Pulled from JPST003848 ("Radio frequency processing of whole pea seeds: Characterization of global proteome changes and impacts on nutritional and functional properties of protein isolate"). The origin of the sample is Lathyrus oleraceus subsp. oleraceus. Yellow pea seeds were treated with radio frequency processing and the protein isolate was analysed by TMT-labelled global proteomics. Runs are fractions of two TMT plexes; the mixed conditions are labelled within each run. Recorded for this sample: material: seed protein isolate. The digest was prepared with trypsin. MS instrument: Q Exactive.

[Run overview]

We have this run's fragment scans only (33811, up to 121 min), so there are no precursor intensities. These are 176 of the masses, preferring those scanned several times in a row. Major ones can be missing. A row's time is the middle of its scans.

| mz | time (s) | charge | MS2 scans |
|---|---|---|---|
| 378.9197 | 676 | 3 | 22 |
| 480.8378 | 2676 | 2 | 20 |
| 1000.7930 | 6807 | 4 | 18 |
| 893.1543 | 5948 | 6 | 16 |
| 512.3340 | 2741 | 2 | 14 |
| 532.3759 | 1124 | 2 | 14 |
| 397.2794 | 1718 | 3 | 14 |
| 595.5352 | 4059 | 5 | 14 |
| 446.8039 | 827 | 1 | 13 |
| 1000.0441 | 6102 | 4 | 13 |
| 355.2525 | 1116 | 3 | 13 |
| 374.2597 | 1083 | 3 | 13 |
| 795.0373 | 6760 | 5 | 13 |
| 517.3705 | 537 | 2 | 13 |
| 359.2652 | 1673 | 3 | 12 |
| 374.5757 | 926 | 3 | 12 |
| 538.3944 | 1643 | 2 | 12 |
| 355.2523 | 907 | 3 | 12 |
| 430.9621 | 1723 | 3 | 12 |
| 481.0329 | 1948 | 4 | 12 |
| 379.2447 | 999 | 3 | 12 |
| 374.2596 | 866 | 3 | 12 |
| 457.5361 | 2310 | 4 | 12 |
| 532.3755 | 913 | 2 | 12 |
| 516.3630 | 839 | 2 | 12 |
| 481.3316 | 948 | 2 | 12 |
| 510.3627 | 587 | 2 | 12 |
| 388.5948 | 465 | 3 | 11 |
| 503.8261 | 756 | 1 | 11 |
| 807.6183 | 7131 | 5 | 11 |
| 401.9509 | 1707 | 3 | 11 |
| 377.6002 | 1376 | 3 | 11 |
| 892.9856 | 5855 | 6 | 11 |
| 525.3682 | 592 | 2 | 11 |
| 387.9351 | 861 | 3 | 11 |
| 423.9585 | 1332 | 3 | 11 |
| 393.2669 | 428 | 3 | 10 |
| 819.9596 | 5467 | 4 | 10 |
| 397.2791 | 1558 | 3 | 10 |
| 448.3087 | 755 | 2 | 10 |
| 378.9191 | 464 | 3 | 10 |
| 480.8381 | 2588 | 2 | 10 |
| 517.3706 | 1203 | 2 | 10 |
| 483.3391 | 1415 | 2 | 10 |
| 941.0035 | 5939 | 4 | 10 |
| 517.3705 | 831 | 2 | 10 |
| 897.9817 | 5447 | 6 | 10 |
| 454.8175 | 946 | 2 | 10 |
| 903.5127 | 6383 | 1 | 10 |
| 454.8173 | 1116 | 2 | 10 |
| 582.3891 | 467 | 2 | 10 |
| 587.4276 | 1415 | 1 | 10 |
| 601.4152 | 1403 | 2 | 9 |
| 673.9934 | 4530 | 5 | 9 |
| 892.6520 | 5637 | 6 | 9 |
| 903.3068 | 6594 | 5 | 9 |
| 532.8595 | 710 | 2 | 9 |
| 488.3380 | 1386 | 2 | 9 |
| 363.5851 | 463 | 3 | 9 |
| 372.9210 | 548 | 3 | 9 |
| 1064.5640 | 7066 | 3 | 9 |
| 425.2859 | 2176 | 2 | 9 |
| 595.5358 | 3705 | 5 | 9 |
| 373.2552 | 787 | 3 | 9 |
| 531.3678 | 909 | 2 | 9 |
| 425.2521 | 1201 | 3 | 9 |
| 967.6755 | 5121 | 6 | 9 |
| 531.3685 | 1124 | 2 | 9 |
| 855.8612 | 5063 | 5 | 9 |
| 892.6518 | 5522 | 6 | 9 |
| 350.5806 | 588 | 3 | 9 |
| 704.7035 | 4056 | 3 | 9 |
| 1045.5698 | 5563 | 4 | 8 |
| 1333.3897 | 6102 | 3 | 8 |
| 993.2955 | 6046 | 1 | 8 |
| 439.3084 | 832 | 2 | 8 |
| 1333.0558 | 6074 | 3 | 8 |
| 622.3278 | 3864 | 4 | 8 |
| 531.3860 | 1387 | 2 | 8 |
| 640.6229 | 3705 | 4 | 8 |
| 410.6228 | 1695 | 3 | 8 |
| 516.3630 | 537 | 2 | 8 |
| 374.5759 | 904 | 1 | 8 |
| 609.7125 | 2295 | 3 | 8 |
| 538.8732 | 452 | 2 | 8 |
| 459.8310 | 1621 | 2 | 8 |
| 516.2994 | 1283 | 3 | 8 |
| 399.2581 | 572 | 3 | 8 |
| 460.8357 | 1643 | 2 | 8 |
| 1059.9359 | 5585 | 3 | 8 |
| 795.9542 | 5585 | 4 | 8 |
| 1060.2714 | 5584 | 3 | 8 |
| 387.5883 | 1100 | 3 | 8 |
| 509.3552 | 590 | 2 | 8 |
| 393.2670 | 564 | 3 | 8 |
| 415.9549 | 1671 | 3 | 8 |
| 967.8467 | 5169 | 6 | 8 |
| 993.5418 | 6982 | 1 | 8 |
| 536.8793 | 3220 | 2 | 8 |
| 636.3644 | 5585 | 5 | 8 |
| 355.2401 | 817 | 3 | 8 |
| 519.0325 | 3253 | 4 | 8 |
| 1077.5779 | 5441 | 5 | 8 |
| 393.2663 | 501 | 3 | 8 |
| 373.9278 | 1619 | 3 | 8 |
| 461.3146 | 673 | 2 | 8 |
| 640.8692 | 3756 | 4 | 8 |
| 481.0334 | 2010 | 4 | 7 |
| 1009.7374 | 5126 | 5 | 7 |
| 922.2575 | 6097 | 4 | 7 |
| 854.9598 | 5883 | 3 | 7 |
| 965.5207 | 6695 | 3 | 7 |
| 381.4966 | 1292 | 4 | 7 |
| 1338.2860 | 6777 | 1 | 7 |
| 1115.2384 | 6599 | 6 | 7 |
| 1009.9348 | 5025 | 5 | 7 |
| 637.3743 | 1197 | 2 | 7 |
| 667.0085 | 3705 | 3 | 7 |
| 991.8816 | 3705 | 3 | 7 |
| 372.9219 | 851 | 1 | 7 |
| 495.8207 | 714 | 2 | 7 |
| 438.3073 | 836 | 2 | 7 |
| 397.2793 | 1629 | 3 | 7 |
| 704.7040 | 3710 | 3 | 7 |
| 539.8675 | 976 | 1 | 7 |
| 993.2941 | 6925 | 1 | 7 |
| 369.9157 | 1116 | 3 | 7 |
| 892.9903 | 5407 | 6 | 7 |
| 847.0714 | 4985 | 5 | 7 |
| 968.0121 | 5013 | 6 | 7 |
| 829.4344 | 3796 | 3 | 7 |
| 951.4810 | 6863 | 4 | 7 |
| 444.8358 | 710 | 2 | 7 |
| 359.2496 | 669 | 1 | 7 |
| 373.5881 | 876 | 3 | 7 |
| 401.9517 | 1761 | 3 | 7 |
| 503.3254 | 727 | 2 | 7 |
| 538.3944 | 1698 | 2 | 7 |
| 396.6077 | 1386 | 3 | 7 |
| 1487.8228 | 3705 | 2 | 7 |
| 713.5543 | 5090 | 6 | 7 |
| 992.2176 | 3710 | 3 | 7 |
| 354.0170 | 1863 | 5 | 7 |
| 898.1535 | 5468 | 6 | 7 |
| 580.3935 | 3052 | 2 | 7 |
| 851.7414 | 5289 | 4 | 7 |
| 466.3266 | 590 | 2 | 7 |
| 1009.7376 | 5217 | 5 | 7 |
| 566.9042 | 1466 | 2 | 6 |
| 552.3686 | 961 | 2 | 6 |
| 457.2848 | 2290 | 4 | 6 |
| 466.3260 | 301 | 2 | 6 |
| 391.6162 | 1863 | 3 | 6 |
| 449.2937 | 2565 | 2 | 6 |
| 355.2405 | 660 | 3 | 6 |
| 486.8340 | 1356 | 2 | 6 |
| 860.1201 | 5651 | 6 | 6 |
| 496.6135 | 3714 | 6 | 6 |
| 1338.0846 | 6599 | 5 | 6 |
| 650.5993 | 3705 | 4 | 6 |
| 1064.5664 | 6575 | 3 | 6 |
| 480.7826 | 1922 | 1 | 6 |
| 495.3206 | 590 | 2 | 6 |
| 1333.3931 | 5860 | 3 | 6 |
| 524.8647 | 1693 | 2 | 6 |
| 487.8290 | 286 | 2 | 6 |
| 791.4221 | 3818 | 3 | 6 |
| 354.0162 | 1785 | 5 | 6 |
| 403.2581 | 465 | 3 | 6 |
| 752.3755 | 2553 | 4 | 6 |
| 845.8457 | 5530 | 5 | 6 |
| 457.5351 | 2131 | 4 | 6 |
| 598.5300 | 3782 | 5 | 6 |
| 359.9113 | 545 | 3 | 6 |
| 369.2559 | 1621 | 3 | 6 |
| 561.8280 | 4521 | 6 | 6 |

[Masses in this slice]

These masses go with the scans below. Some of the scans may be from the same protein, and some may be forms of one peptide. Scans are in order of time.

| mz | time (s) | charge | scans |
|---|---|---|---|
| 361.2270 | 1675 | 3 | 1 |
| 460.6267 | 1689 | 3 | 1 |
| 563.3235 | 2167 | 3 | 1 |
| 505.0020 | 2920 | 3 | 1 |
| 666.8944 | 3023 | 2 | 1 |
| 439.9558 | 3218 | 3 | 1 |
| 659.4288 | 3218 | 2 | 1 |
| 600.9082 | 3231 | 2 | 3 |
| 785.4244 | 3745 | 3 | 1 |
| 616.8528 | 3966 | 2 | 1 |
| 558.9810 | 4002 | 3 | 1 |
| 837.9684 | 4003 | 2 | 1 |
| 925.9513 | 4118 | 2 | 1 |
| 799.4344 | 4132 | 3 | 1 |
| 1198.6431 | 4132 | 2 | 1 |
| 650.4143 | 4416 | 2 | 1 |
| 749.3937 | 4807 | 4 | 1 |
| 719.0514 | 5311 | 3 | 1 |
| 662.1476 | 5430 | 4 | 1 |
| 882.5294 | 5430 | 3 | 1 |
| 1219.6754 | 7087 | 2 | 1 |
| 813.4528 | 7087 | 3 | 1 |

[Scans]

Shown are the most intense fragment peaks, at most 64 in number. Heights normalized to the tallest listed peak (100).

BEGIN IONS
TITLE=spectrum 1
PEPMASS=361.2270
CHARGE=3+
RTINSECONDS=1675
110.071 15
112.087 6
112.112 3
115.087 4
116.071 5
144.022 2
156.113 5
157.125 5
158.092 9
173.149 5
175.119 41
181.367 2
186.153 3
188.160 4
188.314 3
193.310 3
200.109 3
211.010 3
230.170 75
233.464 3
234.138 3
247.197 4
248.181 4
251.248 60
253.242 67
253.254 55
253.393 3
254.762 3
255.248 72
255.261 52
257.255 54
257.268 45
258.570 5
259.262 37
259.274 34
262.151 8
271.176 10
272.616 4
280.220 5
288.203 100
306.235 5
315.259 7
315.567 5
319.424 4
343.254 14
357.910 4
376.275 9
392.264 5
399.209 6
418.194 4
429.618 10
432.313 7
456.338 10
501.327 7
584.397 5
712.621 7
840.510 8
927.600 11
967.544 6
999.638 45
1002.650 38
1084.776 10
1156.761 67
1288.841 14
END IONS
Annotation: 110.071 [immonium H], 112.087 [immonium R-NH3], 158.092 [y1-NH3], 175.119 [y1], 200.109 [y3++], 230.170 [whole tag], 262.151 [y2], 315.259 [a1], 343.254 [b1], 399.209 [y3], 456.338 [b2], 584.397 [b3]
Top hit: [+229.1629]-ILQVHSR
Conf.: 0.90
Source protein: AAA+ ATPase domain-containing protein (KIW84_050337, A0A9D5A987)

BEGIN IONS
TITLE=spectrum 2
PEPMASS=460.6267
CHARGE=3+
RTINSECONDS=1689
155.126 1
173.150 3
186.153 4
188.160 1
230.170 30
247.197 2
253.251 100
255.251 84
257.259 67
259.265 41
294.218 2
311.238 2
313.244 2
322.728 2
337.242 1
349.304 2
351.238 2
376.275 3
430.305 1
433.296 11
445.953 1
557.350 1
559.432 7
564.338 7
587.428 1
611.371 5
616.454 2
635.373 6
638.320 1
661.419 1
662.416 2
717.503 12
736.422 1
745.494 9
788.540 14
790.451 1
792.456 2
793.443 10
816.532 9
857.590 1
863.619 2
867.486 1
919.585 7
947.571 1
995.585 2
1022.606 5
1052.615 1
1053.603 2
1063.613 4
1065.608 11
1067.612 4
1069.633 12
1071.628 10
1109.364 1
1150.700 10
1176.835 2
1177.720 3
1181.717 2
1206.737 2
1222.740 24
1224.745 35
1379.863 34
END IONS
Annotation: 230.170 [whole tag], 294.218 [b1++], 322.728 [b2++], 376.275 [y1], 433.296 [y2], 559.432 [a1], 564.338 [y3], 587.428 [b1], 616.454 [a2], 635.373 [y4], 717.503 [a3], 736.422 [y5], 745.494 [b3], 788.540 [a4], 793.443 [y6], 816.532 [b4], 919.585 [a5], 947.571 [b5], 1379.863 [precursor]
Top hit: [+229.1629]-K[+229.1629]GTAMGK[+229.1629]
Conf.: 0.90
Source protein: Hsp70-Hsp90 organizing protein 2 (KIW84_025240, A0A9D4YIN8)

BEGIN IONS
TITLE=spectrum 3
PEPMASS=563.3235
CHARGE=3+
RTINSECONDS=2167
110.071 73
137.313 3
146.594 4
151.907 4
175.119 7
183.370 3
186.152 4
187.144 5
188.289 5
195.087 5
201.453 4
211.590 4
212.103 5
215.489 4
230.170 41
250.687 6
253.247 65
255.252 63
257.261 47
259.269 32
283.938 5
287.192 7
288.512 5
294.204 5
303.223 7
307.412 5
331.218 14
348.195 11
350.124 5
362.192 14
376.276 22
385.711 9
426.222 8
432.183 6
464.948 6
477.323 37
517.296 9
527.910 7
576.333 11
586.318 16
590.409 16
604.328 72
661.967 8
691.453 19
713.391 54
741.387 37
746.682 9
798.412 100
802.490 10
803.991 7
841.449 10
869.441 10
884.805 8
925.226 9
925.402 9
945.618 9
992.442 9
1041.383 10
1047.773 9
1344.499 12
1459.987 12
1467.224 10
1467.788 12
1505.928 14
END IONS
Annotation: 110.071 [immonium H], 195.087 [internal-HG], 230.170 [whole tag], 287.192 [y3-NH3++], 303.223 [a1], 331.218 [b1], 362.192 [b4-H2O++], 376.276 [y1], 426.222 [b6-H2O++], 477.323 [y2], 517.296 [b2], 576.333 [a3], 586.318 [b3-H2O], 590.409 [y3], 604.328 [b3], 691.453 [y4], 713.391 [a4], 741.387 [b4], 798.412 [b5], 802.490 [y5-NH3], 841.449 [a6], 869.441 [b6]
Top hit: [+229.1629]-TWSHGAQTLTK[+229.1629]
Conf.: 0.99
Source protein: ER membrane protein complex subunit 10 (KIW84_033402, A0A9D4XWJ2)

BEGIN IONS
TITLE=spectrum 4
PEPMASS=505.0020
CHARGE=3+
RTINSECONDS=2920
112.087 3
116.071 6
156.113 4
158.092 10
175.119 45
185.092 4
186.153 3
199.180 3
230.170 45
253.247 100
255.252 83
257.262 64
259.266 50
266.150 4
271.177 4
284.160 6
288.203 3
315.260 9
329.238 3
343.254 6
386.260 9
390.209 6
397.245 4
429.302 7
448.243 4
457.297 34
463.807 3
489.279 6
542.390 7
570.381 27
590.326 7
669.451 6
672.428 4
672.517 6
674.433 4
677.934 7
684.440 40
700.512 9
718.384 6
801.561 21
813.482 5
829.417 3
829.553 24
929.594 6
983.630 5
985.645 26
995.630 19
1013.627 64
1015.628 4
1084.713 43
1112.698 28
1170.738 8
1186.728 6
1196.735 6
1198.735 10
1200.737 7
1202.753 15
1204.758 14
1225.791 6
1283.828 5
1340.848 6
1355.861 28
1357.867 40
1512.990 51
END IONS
Annotation: 112.087 [immonium R-NH3], 158.092 [y1-NH3], 175.119 [y1], 230.170 [whole tag], 266.150 [internal-PSV-H2O], 271.177 [y2-NH3], 284.160 [internal-PSV], 288.203 [y2], 315.260 [a1], 343.254 [b1], 397.245 [internal-PSVL], 463.807 [b4++], 672.517 [a2], 684.440 [y6], 700.512 [b2], 801.561 [a3], 813.482 [y7], 829.553 [b3], 995.630 [b5-H2O], 1084.713 [a6], 1112.698 [b6], 1170.738 [y8], 1225.791 [b7], 1512.990 [precursor]
Top hit: [+229.1629]-LK[+229.1629]EPSVLLR
Conf.: 0.99
Source protein: V-type proton ATPase subunit E1 (KIW84_025396, A0A9D5B8X4)
Another precursor seems to contribute: [+229.1629]-VGALVQQTVSQR (3+), giving 386.260 [b2], 390.209 [y3], 457.297 [b3], 489.279 [y4], 570.381 [b4], 590.326 [y5], 669.451 [b5], 718.384 [y6]

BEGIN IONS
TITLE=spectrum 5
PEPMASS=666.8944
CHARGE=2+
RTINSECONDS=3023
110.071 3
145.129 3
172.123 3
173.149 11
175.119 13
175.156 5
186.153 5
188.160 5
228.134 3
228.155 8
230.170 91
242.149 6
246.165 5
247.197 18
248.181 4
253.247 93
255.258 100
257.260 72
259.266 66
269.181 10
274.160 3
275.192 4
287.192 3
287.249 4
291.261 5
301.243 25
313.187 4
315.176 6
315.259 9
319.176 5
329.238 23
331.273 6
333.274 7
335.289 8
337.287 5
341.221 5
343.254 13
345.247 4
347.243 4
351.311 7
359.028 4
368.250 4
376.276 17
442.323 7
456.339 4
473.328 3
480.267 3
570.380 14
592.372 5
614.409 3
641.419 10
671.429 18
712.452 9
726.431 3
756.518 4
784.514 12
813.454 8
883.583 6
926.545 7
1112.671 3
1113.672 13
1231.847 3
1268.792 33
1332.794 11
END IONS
Annotation: 175.119 [y1], 230.170 [whole tag], 315.259 [a1], 343.254 [b1], 456.339 [b2], 614.409 [b4], 671.429 [b5], 726.431 [y7-CH4SO], 756.518 [a6], 784.514 [b6], 813.454 [y8-CH4SO], 883.583 [b7], 926.545 [y9-CH4SO], 1332.794 [precursor]
Top hit: [+229.1629]-LISAGIVQM[+15.9949]R
Conf.: 0.90
Source protein: Hsp70-Hsp90 organizing protein 2 (KIW84_025240, A0A9D4YIN8)

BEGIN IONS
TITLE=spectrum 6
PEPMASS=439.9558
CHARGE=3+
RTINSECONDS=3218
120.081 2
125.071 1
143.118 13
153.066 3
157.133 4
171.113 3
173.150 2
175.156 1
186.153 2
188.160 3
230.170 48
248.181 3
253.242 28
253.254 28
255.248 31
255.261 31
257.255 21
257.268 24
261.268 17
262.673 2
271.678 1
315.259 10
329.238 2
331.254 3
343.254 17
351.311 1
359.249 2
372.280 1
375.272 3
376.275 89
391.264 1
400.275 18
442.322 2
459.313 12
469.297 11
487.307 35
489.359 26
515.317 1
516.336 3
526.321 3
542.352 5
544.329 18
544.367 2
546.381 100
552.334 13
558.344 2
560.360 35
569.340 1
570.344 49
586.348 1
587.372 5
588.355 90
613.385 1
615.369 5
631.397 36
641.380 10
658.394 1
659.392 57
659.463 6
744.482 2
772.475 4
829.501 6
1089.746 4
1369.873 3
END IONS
Annotation: 143.118 [internal-IG-CO], 171.113 [internal-IG], 230.170 [whole tag], 315.259 [a1], 343.254 [b1], 359.249 [y1-NH3], 372.280 [a2], 376.275 [y1], 400.275 [b2], 459.313 [a3], 469.297 [b3-H2O], 487.307 [b3], 489.359 [y2], 546.381 [y3], 560.360 [a4], 570.344 [b4-H2O], 588.355 [b4], 631.397 [a5], 641.380 [b5-H2O], 659.392 [b5], 659.463 [y4], 744.482 [a6], 772.475 [b6], 829.501 [b7]
Top hit: [+229.1629]-LGSTAIGLK[+229.1629]
Conf.: 0.99
Source protein: Proteasome subunit alpha type (KIW84_066217, A0A9D4WHI6)

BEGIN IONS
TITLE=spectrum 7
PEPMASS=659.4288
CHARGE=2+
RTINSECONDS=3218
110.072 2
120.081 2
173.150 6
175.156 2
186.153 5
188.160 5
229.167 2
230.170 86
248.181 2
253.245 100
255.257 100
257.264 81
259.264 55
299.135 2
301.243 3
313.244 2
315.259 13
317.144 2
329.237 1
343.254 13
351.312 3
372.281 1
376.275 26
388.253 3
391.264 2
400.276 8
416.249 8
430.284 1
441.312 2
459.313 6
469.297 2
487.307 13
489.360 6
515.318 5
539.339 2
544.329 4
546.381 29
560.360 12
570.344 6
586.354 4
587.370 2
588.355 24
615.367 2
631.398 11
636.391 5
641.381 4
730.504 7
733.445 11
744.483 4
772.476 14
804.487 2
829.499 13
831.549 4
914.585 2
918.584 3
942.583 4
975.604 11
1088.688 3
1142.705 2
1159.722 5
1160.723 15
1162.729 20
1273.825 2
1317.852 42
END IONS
The same neutral mass as scan 6, at another charge and at about the same time. The peaks in common include scan 6's b2, b3, b4, b6, b7, y1, y2 and y3.
Annotation: 230.170 [whole tag], 315.259 [a1], 317.144 [internal-GSTA], 343.254 [b1], 372.281 [a2], 376.275 [y1], 400.276 [b2], 459.313 [a3], 469.297 [b3-H2O], 487.307 [b3], 489.360 [y2], 546.381 [y3], 560.360 [a4], 570.344 [b4-H2O], 588.355 [b4], 641.381 [b5-H2O], 730.504 [y5], 744.483 [a6], 772.476 [b6], 829.499 [b7], 831.549 [y6], 914.585 [a8], 918.584 [y7], 942.583 [b8], 975.604 [y8], 1317.852 [precursor]
Top hit: [+229.1629]-LGSTAIGLK[+229.1629]
Conf.: 0.99
Source protein: Proteasome subunit alpha type (KIW84_066217, A0A9D4WHI6)
Another precursor seems to contribute: [+229.1629]-WVAPPYK[+229.1629] (2+), giving 515.318 [b2], 539.339 [y2], 586.354 [b3], 636.391 [y3], 733.445 [y4], 804.487 [y5]

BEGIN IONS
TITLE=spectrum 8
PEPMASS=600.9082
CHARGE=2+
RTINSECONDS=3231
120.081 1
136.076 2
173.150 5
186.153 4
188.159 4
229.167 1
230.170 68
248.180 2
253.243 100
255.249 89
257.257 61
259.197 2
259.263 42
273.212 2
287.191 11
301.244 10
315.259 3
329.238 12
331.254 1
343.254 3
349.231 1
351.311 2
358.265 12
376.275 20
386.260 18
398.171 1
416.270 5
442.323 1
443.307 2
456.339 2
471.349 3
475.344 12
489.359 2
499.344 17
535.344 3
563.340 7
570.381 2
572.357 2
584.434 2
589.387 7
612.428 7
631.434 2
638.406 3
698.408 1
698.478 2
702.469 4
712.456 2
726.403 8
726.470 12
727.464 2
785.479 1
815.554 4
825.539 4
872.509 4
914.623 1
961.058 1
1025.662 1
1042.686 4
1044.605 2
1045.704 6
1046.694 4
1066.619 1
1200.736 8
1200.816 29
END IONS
Annotation: 230.170 [whole tag], 259.197 [a1], 287.191 [b1], 358.265 [a2], 376.275 [y1], 386.260 [b2], 471.349 [a3], 475.344 [y2], 499.344 [b3], 572.357 [y3-NH3], 584.434 [a4], 589.387 [y3], 612.428 [b4], 698.478 [a5], 702.469 [y4], 726.470 [b5], 815.554 [y5], 825.539 [b6], 914.623 [y6]
Top hit: [+229.1629]-GVLLNVK[+229.1629]
Conf.: 0.99
Source protein: Hsp70-Hsp90 organizing protein 2 (KIW84_025240, A0A9D4YIN8)

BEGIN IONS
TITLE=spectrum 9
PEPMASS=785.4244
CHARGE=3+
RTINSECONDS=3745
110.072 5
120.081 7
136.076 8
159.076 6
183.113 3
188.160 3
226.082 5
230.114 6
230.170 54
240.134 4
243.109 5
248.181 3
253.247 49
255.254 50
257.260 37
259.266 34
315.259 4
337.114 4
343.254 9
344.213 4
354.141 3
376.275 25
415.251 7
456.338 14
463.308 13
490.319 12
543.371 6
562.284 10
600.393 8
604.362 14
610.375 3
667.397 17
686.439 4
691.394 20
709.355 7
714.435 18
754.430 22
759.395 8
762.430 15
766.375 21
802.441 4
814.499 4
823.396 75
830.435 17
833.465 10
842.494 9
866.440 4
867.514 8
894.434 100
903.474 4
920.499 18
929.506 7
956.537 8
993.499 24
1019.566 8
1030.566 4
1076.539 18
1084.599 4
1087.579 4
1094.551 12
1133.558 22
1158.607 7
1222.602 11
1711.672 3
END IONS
Annotation: 120.081 [immonium F], 159.076 [internal-TG], 230.114 [internal-TGA], 230.170 [whole tag], 344.213 [b1], 376.275 [y1], 415.251 [b2], 490.319 [y2], 562.284 [b3], 604.362 [y3], 691.394 [y4], 709.355 [b4], 759.395 [b6-CH4SO], 762.430 [y5], 766.375 [b5], 823.396 [b6], 830.435 [b7-CH4SO], 833.465 [y6], 866.440 [a7], 894.434 [b7], 903.474 [y7-NH3], 920.499 [y7], 929.506 [b8-CH4SO], 993.499 [b8], 1019.566 [y8], 1076.539 [b9-H2O], 1087.579 [b10-CH4SO], 1094.551 [b9], 1133.558 [b10-H2O], 1158.607 [b11-CH4SO], 1222.602 [b11]
Top hit: [+229.1629]-NAM[+15.9949]FGGAVTGALVSAASNNK[+229.1629]
Conf.: 0.99
Source protein: Outer envelope pore protein 16, chloroplastic (OEP16, Q41050)

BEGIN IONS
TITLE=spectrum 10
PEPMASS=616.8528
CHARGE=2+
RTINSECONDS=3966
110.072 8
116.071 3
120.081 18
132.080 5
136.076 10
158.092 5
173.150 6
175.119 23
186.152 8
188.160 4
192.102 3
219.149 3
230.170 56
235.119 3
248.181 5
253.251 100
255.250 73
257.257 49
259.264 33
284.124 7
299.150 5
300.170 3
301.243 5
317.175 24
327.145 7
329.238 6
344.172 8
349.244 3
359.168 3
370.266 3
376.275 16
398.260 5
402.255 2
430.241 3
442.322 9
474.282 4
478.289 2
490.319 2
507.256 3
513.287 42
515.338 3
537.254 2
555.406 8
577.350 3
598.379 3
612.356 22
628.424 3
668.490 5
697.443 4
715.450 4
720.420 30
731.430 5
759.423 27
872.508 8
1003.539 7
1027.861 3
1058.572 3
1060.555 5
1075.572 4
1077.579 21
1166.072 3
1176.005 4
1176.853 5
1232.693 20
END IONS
Annotation: 120.081 [immonium F], 158.092 [y1-NH3], 175.119 [y1], 230.170 [whole tag], 344.172 [y2-NH3], 370.266 [a2], 398.260 [b2], 474.282 [y3], 513.287 [b3], 612.356 [b4], 720.420 [y5], 731.430 [a5], 759.423 [b5], 872.508 [b6], 1232.693 [precursor]
Top hit: [+229.1629]-PADVFLWR
Conf.: 0.99
Source protein: Reticulon-like protein (KIW84_070796, A0A9D4VHQ6)

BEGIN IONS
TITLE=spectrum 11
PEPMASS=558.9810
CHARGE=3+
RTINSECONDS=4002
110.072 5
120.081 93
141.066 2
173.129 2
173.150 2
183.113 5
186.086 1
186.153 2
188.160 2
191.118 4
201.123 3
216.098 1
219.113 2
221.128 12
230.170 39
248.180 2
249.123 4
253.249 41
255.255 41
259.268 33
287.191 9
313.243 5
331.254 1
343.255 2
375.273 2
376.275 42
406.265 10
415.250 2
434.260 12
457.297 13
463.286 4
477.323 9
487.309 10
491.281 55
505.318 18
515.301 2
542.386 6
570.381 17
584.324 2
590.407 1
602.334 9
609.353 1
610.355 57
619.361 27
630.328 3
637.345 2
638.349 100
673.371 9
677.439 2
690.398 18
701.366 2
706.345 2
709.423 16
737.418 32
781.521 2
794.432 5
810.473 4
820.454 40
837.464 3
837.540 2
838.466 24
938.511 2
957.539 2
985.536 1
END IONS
Annotation: 120.081 [immonium F], 173.129 [internal-VT-CO], 183.113 [internal-VT-H2O], 186.086 [internal-AN], 191.118 [internal-FA-CO], 201.123 [internal-VT], 219.113 [internal-FA], 221.128 [internal-TF-CO], 230.170 [whole tag], 249.123 [internal-TF], 287.191 [b1], 376.275 [y1], 406.265 [a2], 434.260 [b2], 463.286 [a3], 487.309 [y2-H2O], 491.281 [b3], 505.318 [y2], 602.334 [y3-NH3], 610.355 [a4], 619.361 [y3], 638.349 [b4], 673.371 [y4-NH3], 690.398 [y4], 709.423 [a5], 737.418 [b5], 810.473 [a6], 820.454 [b6-H2O], 837.464 [y5], 838.466 [b6], 938.511 [y6], 957.539 [a7], 985.536 [b7]
Top hit: [+229.1629]-GFGFVTFANEK[+229.1629]
Conf.: 0.99
Source protein: RRM domain-containing protein (KIW84_074267, A0A9D4VRV7)

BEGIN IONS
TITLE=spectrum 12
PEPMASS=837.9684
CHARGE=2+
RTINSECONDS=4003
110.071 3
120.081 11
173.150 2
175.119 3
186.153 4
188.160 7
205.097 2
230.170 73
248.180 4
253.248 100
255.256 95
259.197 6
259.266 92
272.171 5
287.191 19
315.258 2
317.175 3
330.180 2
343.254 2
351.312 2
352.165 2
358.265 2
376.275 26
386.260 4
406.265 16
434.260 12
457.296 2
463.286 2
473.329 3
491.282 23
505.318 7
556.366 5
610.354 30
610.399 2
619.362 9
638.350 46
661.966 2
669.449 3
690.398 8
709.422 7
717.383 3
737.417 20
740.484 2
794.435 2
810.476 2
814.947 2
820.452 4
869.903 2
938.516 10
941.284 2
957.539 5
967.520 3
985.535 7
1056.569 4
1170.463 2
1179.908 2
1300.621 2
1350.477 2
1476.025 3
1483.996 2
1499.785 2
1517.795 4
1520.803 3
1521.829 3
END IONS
The same neutral mass as scan 11, in a different charge state and at about the same time. Recurring here: scan 11's b4, b5, b7, y1, y2, y3, y4 and y6.
Annotation: 120.081 [immonium F], 230.170 [whole tag], 259.197 [a1], 287.191 [b1], 352.165 [internal-FGF], 358.265 [y1-H2O], 376.275 [y1], 406.265 [a2], 434.260 [b2], 463.286 [a3], 491.282 [b3], 505.318 [y2], 610.354 [a4], 619.362 [y3], 638.350 [b4], 690.398 [y4], 709.422 [a5], 737.417 [b5], 820.452 [b6-H2O], 938.516 [y6], 957.539 [a7], 967.520 [b7-H2O], 985.535 [b7], 1056.569 [b8]
Top hit: [+229.1629]-GFGFVTFANEK[+229.1629]
Conf.: 0.99
Source protein: RRM domain-containing protein (KIW84_074267, A0A9D4VRV7)

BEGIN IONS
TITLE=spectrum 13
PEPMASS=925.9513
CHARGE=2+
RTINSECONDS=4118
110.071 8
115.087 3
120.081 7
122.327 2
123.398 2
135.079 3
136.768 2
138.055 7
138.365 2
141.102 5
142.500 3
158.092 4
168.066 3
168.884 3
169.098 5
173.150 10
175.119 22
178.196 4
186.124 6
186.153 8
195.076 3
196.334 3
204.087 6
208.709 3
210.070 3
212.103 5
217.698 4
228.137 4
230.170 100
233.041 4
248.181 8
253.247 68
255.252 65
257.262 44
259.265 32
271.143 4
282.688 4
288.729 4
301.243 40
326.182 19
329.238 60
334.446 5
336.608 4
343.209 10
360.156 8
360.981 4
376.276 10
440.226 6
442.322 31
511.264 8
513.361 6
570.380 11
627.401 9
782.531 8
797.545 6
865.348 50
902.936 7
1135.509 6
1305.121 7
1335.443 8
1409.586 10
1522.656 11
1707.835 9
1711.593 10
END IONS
Annotation: 120.081 [immonium F], 158.092 [y1-NH3], 175.119 [y1], 212.103 [internal-GGP], 230.170 [whole tag], 301.243 [a1], 326.182 [y3-NH3], 329.238 [b1], 343.209 [y3], 360.156 [internal-PFD], 440.226 [y4-NH3], 442.322 [b2], 513.361 [b3], 570.380 [b4], 627.401 [b5], 865.348 [y8], 1409.586 [y14], 1522.656 [y15]
Top hit: [+229.1629]-VLAGGPFDGAC[+45.9877]MNPAR
Conf.: 0.90
Source protein: Probable aquaporin TIP-type (KIW84_061473, A0A9D4W353)

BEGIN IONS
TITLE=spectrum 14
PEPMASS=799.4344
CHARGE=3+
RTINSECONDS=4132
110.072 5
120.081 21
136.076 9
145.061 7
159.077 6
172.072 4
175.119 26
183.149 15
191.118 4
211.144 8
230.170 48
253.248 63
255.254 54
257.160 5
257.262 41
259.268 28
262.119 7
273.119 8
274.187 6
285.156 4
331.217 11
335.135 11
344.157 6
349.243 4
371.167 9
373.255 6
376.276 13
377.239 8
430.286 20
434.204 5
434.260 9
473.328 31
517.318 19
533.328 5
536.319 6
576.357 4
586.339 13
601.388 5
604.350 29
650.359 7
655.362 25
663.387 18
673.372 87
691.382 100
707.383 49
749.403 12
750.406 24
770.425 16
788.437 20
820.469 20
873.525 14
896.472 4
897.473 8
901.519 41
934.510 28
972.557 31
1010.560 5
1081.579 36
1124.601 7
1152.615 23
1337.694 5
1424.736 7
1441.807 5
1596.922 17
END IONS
Annotation: 120.081 [immonium F], 136.076 [immonium Y], 145.061 [internal-SG], 159.077 [internal-AS], 172.072 [internal-GN], 175.119 [y1], 183.149 [internal-PI-CO], 211.144 [internal-PI], 230.170 [whole tag], 257.160 [y2-NH3], 262.119 [internal-FN], 273.119 [internal-SGQ], 274.187 [y2], 285.156 [internal-NIG], 331.217 [b1], 335.135 [internal-GNY], 344.157 [internal-ASGQ], 373.255 [y3], 430.286 [b2], 434.204 [internal-GNYV], 517.318 [b3], 536.319 [y4], 576.357 [a4], 586.339 [b4-H2O], 604.350 [b4], 650.359 [y5], 663.387 [a5], 673.372 [b5-H2O], 691.382 [b5], 707.383 [y6], 770.425 [b6-H2O], 788.437 [b6], 820.469 [y7], 873.525 [a7], 901.519 [b7], 934.510 [y8], 972.557 [b8], 1081.579 [y9], 1152.615 [y10], 1337.694 [y12], 1424.736 [y13]
Top hit: [+229.1629]-TVSSSPIASGQAFNIGNYVVR
Conf.: 0.99
Source protein: Peptidase A1 domain-containing protein (KIW84_051575, A0A9D4WME7)

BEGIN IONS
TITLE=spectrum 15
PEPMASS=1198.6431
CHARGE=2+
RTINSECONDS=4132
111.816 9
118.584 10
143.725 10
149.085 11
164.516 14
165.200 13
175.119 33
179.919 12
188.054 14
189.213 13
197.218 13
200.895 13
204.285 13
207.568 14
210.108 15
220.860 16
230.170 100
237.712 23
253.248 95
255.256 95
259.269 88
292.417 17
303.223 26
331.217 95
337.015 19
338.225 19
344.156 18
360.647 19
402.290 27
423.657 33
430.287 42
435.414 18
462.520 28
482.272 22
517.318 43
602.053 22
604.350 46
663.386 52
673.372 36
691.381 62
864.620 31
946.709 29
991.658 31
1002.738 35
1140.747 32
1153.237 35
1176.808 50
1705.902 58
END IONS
Same neutral mass as scan 14, in a different charge state and at about the same time. The peaks in common include scan 14's b1, b2, b3, b4, b5 and y1.
Annotation: 175.119 [y1], 230.170 [whole tag], 303.223 [a1], 331.217 [b1], 344.156 [internal-ASGQ], 402.290 [a2], 430.287 [b2], 517.318 [b3], 604.350 [b4], 663.386 [a5], 673.372 [b5-H2O], 691.381 [b5], 1705.902 [y16]
Top hit: [+229.1629]-TVSSSPIASGQAFNIGNYVVR
Conf.: 0.90
Source protein: Peptidase A1 domain-containing protein (KIW84_051575, A0A9D4WME7)

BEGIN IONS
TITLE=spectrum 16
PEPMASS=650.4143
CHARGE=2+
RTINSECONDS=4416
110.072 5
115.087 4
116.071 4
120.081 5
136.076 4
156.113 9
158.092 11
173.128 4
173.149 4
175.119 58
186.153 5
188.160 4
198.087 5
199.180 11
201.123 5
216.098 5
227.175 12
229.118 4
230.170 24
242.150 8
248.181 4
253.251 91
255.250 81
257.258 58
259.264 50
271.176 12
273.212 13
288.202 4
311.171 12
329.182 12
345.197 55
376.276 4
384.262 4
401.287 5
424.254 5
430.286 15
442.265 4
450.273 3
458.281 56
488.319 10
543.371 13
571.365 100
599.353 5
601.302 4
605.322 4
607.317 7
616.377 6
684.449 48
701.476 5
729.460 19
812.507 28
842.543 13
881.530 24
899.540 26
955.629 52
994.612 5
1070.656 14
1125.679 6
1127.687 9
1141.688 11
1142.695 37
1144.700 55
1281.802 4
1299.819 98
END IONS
Annotation: 158.092 [y1-NH3], 173.128 [internal-SL-CO], 175.119 [y1], 198.087 [internal-QS-H2O], 199.180 [internal-LI-CO], 201.123 [internal-SL], 216.098 [internal-QS], 227.175 [internal-LI], 230.170 [whole tag], 242.150 [internal-IQ], 271.176 [y2-NH3], 288.202 [y2], 311.171 [internal-IQS-H2O], 329.182 [internal-IQS], 345.197 [b1], 384.262 [y3-NH3], 401.287 [y3], 430.286 [a2], 442.265 [internal-IIQS], 458.281 [b2], 488.319 [y4], 543.371 [a3], 571.365 [b3], 599.353 [y5-NH3], 616.377 [y5], 684.449 [b4], 729.460 [y6], 812.507 [b5], 842.543 [y7], 881.530 [b6-H2O], 899.540 [b6], 955.629 [y8], 994.612 [b7-H2O], 1299.819 [precursor]
Top hit: [+229.1629]-DLIIQSLLR
Conf.: 0.99
Source protein: V-type proton ATPase subunit E1 (KIW84_025396, A0A9D5B8X4)

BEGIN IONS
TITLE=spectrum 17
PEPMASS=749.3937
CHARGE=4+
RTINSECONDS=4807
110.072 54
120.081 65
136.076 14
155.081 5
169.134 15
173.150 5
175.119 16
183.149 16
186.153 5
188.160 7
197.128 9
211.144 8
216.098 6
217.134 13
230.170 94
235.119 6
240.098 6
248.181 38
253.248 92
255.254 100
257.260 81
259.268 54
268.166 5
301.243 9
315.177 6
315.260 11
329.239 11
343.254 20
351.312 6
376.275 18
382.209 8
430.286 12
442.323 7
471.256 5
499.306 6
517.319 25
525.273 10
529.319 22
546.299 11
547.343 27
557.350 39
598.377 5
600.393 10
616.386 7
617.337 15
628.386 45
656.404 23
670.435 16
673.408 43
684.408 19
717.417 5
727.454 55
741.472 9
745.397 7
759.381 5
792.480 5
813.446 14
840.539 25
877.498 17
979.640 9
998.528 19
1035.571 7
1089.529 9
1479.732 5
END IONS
Annotation: 120.081 [immonium F], 175.119 [y1], 216.098 [internal-GAS], 230.170 [whole tag], 268.166 [internal-PLG], 315.260 [a1], 343.254 [b1], 382.209 [internal-PLGN], 430.286 [b2], 499.306 [b3-H2O], 517.319 [b3], 546.299 [y5], 598.377 [b4-H2O], 616.386 [b4], 617.337 [y6], 673.408 [b5], 745.397 [y7], 877.498 [b7], 1035.571 [b9], 1089.529 [y10]
Top hit: [+229.1629]-LSSVGFGASPLGNVFGSVSEQQANASVR
Conf.: 0.40

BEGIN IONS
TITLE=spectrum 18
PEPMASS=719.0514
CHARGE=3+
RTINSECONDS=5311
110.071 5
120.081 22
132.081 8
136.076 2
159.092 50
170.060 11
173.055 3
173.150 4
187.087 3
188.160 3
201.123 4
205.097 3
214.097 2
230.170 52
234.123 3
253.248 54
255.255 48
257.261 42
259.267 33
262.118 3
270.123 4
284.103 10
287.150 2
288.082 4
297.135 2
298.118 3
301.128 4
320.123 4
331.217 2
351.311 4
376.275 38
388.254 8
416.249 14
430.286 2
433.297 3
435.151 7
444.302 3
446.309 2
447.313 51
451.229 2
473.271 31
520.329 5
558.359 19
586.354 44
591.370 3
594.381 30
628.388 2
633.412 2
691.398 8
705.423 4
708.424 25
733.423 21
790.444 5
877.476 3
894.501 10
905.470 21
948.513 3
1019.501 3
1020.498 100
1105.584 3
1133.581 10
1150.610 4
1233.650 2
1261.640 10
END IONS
Annotation: 120.081 [immonium F], 159.092 [immonium W], 173.055 [internal-GD], 205.097 [internal-FG], 230.170 [whole tag], 234.123 [internal-NF-CO], 262.118 [internal-NF], 288.082 [internal-GDD], 301.128 [internal-WN], 320.123 [internal-FGD], 376.275 [y1], 388.254 [a1], 416.249 [b1], 430.286 [y2-NH3], 435.151 [internal-FGDD], 447.313 [y2], 473.271 [b2], 558.359 [a3], 586.354 [b3], 594.381 [y3], 691.398 [y4-NH3], 705.423 [a4], 708.424 [y4], 733.423 [b4], 790.444 [b5], 877.476 [y5-NH3], 894.501 [y5], 905.470 [b6], 1020.498 [b7], 1105.584 [a8], 1133.581 [b8], 1233.650 [y8-NH3], 1261.640 [b9]
Top hit: [+229.1629]-WGIFGDDIQWNFAK[+229.1629]
Conf.: 0.99
Source protein: Glutathione peroxidase (KIW84_070886, A0A9D4VI11)

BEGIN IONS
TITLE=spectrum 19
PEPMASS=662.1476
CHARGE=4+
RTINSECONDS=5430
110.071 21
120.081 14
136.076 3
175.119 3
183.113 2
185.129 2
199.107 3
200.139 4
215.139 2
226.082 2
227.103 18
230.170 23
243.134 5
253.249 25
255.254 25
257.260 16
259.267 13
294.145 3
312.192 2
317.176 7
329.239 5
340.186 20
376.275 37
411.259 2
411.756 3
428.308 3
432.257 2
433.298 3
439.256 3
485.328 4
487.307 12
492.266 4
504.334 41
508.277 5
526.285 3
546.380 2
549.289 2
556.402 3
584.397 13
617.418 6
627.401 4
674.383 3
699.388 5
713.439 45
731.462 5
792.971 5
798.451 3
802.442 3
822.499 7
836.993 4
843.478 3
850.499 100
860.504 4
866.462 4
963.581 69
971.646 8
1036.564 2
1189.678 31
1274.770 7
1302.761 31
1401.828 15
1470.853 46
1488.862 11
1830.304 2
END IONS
Annotation: 110.071 [immonium H], 185.129 [internal-LA], 199.107 [internal-PE-CO], 215.139 [internal-EL-CO], 227.103 [internal-PE], 230.170 [whole tag], 243.134 [internal-EL], 329.239 [b1], 340.186 [internal-IPE], 376.275 [y1], 428.308 [b2], 439.256 [internal-PELV], 485.328 [b3], 504.334 [y2], 526.285 [internal-PELVS], 556.402 [a4], 584.397 [b4], 617.418 [y3], 713.439 [b5], 731.462 [y4], 822.499 [a6], 836.993 [b14++], 843.478 [y5-NH3], 850.499 [b6], 860.504 [y5], 963.581 [b7], 1189.678 [b9], 1274.770 [a10], 1302.761 [b10], 1401.828 [b11], 1470.853 [b12-H2O], 1488.862 [b12]
Top hit: [+229.1629]-VVGVEHIPELVSLAIENIQK[+229.1629]
Conf.: 0.99
Source protein: Protein-L-isoaspartate O-methyltransferase (KIW84_053486, A0A9D4WQK1)

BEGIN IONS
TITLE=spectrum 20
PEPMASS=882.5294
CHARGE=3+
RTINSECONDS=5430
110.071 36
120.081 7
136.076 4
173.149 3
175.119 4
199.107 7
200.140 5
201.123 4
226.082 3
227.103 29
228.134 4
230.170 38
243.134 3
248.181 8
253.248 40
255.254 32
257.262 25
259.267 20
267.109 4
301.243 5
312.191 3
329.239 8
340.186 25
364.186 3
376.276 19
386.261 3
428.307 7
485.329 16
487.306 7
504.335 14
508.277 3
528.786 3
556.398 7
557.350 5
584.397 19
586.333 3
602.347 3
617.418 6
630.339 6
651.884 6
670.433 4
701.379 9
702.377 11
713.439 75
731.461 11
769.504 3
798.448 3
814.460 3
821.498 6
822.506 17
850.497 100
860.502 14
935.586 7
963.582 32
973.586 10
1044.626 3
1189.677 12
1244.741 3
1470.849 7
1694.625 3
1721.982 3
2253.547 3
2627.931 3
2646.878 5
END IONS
The same neutral mass as scan 19, at another charge and at about the same time. Recurring here: that scan's b6, b7, b9, y1, y2, y3, y4 and y5.
Annotation: 110.071 [immonium H], 199.107 [internal-PE-CO], 200.140 [internal-NI-CO], 201.123 [internal-SL], 227.103 [internal-PE], 228.134 [internal-NI], 230.170 [whole tag], 243.134 [internal-EL], 267.109 [internal-EH], 301.243 [a1], 329.239 [b1], 340.186 [internal-IPE], 376.276 [y1], 428.307 [b2], 485.329 [b3], 504.335 [y2], 556.398 [a4], 584.397 [b4], 586.333 [b9-H2O++], 617.418 [y3], 651.884 [b10++], 713.439 [b5], 731.461 [y4], 822.506 [a6], 850.497 [b6], 860.502 [y5], 935.586 [a7], 963.582 [b7], 973.586 [y6], 1044.626 [y7], 1189.677 [b9], 1244.741 [y9], 1470.849 [b12-H2O]
Top hit: [+229.1629]-VVGVEHIPELVSLAIENIQK[+229.1629]
Conf.: 0.99
Source protein: Protein-L-isoaspartate O-methyltransferase (KIW84_053486, A0A9D4WQK1)

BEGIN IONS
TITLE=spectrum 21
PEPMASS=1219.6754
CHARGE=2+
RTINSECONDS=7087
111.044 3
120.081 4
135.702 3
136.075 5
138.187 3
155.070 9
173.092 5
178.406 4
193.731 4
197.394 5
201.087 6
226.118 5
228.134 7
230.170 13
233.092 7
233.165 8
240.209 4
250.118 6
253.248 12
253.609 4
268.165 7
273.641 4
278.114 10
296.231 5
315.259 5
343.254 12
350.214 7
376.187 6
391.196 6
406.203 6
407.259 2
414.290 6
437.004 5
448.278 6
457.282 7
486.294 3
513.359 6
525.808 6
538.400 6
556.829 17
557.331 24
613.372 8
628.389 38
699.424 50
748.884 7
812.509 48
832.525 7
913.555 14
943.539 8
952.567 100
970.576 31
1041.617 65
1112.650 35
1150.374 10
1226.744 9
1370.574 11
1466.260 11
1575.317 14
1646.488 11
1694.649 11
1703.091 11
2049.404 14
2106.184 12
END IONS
Annotation: 120.081 [immonium F], 136.075 [immonium Y], 173.092 [internal-AT], 201.087 [internal-AE], 228.134 [internal-IN], 230.170 [whole tag], 250.118 [internal-NY-CO], 278.114 [internal-NY], 315.259 [a1], 343.254 [b1], 391.196 [internal-INY], 414.290 [b2], 513.359 [b3], 628.389 [b4], 699.424 [b5], 812.509 [b6], 913.555 [b7], 952.567 [b8-H2O], 970.576 [b8], 1041.617 [b9], 1112.650 [b10]
Top hit: [+229.1629]-IAVDAITGAAIATAAEFINYLT
Conf.: 0.90
Source protein: Outer envelope pore protein 16, chloroplastic (OEP16, Q41050)

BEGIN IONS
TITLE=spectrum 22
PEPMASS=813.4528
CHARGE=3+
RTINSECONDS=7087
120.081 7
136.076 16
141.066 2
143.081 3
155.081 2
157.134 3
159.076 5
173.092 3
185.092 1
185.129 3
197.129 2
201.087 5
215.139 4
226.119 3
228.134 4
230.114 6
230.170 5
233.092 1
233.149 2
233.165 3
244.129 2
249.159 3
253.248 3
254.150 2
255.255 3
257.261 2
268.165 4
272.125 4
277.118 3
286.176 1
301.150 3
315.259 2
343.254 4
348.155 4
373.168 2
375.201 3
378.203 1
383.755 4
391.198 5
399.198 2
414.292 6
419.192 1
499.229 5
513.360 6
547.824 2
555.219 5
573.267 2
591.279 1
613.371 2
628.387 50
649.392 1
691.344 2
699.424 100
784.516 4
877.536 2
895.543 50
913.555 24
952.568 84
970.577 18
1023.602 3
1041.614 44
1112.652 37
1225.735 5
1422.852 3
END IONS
The same neutral mass as scan 21, in a different charge state and at about the same time. The peaks in common include that scan's b2, b3, b4, b5, b7, b8, b9 and b10.
Annotation: 120.081 [immonium F], 136.076 [immonium Y], 141.066 [internal-TG-H2O], 143.081 [internal-AA], 155.081 [internal-AT-H2O], 157.134 [internal-AI-CO], 159.076 [internal-TG], 173.092 [internal-AT], 185.129 [internal-AI], 201.087 [internal-AE], 215.139 [y2-H2O], 226.119 [internal-ATA-H2O], 228.134 [internal-IN], 230.114 [internal-TGA], 230.170 [whole tag], 233.149 [y2], 244.129 [internal-ATA], 268.165 [internal-AIT-H2O], 272.125 [internal-AAE], 277.118 [internal-EF], 286.176 [internal-AIT], 301.150 [internal-TGAA], 315.259 [a1], 343.254 [b1], 348.155 [internal-AEF], 375.201 [internal-FIN], 378.203 [y3-H2O], 391.198 [internal-INY], 414.292 [b2], 419.192 [internal-AAEF], 513.360 [b3], 628.387 [b4], 699.424 [b5], 895.543 [b7-H2O], 913.555 [b7], 952.568 [b8-H2O], 970.577 [b8], 1023.602 [b9-H2O], 1041.614 [b9], 1112.652 [b10], 1225.735 [b11]
Top hit: [+229.1629]-IAVDAITGAAIATAAEFINYLT
Conf.: 0.99
Source protein: Outer envelope pore protein 16, chloroplastic (OEP16, Q41050)

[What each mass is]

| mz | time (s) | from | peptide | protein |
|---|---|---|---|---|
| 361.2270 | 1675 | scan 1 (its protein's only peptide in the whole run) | [+229.1629]-ILQVHSR | AAA+ ATPase domain-containing protein (A0A9D5A987) (rests on one peptide) |
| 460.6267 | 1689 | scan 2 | [+229.1629]-K[+229.1629]GTAMGK[+229.1629] | Hsp70-Hsp90 organizing protein 2 (A0A9D4YIN8) |
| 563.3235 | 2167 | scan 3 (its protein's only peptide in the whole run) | [+229.1629]-TWSHGAQTLTK[+229.1629] | ER membrane protein complex subunit 10 (A0A9D4XWJ2) (rests on one peptide) |
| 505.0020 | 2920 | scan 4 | [+229.1629]-LK[+229.1629]EPSVLLR | V-type proton ATPase subunit E1 (A0A9D5B8X4) |
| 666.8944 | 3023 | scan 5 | [+229.1629]-LISAGIVQM[+15.9949]R | Hsp70-Hsp90 organizing protein 2 (A0A9D4YIN8) |
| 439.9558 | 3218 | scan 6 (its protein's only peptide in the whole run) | [+229.1629]-LGSTAIGLK[+229.1629] | Proteasome subunit alpha type (A0A9D4WHI6) (rests on one peptide) |
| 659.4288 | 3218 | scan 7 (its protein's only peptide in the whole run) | [+229.1629]-LGSTAIGLK[+229.1629] | Proteasome subunit alpha type (A0A9D4WHI6) (rests on one peptide) |
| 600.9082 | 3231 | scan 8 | [+229.1629]-GVLLNVK[+229.1629] | Hsp70-Hsp90 organizing protein 2 (A0A9D4YIN8) |
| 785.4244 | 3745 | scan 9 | [+229.1629]-NAM[+15.9949]FGGAVTGALVSAASNNK[+229.1629] | OEP16 |
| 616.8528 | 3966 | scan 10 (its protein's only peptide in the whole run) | [+229.1629]-PADVFLWR | Reticulon-like protein (A0A9D4VHQ6) (rests on one peptide) |
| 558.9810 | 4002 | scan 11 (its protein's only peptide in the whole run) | [+229.1629]-GFGFVTFANEK[+229.1629] | RRM domain-containing protein (A0A9D4VRV7) (rests on one peptide) |
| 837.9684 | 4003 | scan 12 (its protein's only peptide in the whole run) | [+229.1629]-GFGFVTFANEK[+229.1629] | RRM domain-containing protein (A0A9D4VRV7) (rests on one peptide) |
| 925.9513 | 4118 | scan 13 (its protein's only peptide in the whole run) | [+229.1629]-VLAGGPFDGAC[+45.9877]MNPAR | Probable aquaporin TIP-type (A0A9D4W353) (rests on one peptide) |
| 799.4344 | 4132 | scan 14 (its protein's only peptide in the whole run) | [+229.1629]-TVSSSPIASGQAFNIGNYVVR | Peptidase A1 domain-containing protein (A0A9D4WME7) (rests on one peptide) |
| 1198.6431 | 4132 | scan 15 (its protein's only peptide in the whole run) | [+229.1629]-TVSSSPIASGQAFNIGNYVVR | Peptidase A1 domain-containing protein (A0A9D4WME7) (rests on one peptide) |
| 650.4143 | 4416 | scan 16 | [+229.1629]-DLIIQSLLR | V-type proton ATPase subunit E1 (A0A9D5B8X4) |
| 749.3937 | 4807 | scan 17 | [+229.1629]-LSSVGFGASPLGNVFGSVSEQQANASVR (only a guess) | - |
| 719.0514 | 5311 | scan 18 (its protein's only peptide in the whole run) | [+229.1629]-WGIFGDDIQWNFAK[+229.1629] | Glutathione peroxidase (A0A9D4VI11) (rests on one peptide) |
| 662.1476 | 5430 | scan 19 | [+229.1629]-VVGVEHIPELVSLAIENIQK[+229.1629] | Protein-L-isoaspartate O-methyltransferase (A0A9D4WQK1) |
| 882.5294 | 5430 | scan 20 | [+229.1629]-VVGVEHIPELVSLAIENIQK[+229.1629] | Protein-L-isoaspartate O-methyltransferase (A0A9D4WQK1) |
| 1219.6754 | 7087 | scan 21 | [+229.1629]-IAVDAITGAAIATAAEFINYLT | OEP16 |
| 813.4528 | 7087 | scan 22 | [+229.1629]-IAVDAITGAAIATAAEFINYLT | OEP16 |

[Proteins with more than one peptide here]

- Scans 2, 5 and 8: 3 peptides of Hsp70-Hsp90 organizing protein 2 (KIW84_025240, A0A9D4YIN8). These scans cover residues 188-194, 333-339 and 571-580 of its 580 residues.
- Scans 4 and 16: 2 peptides of V-type proton ATPase subunit E1 (KIW84_025396, A0A9D5B8X4). These scans cover residues 169-186 of its 283 residues.
- Scans 9, 21 and 22: 2 peptides of Outer envelope pore protein 16, chloroplastic (OEP16, Q41050). These scans cover residues 102-121 and 125-146 of its 146 residues.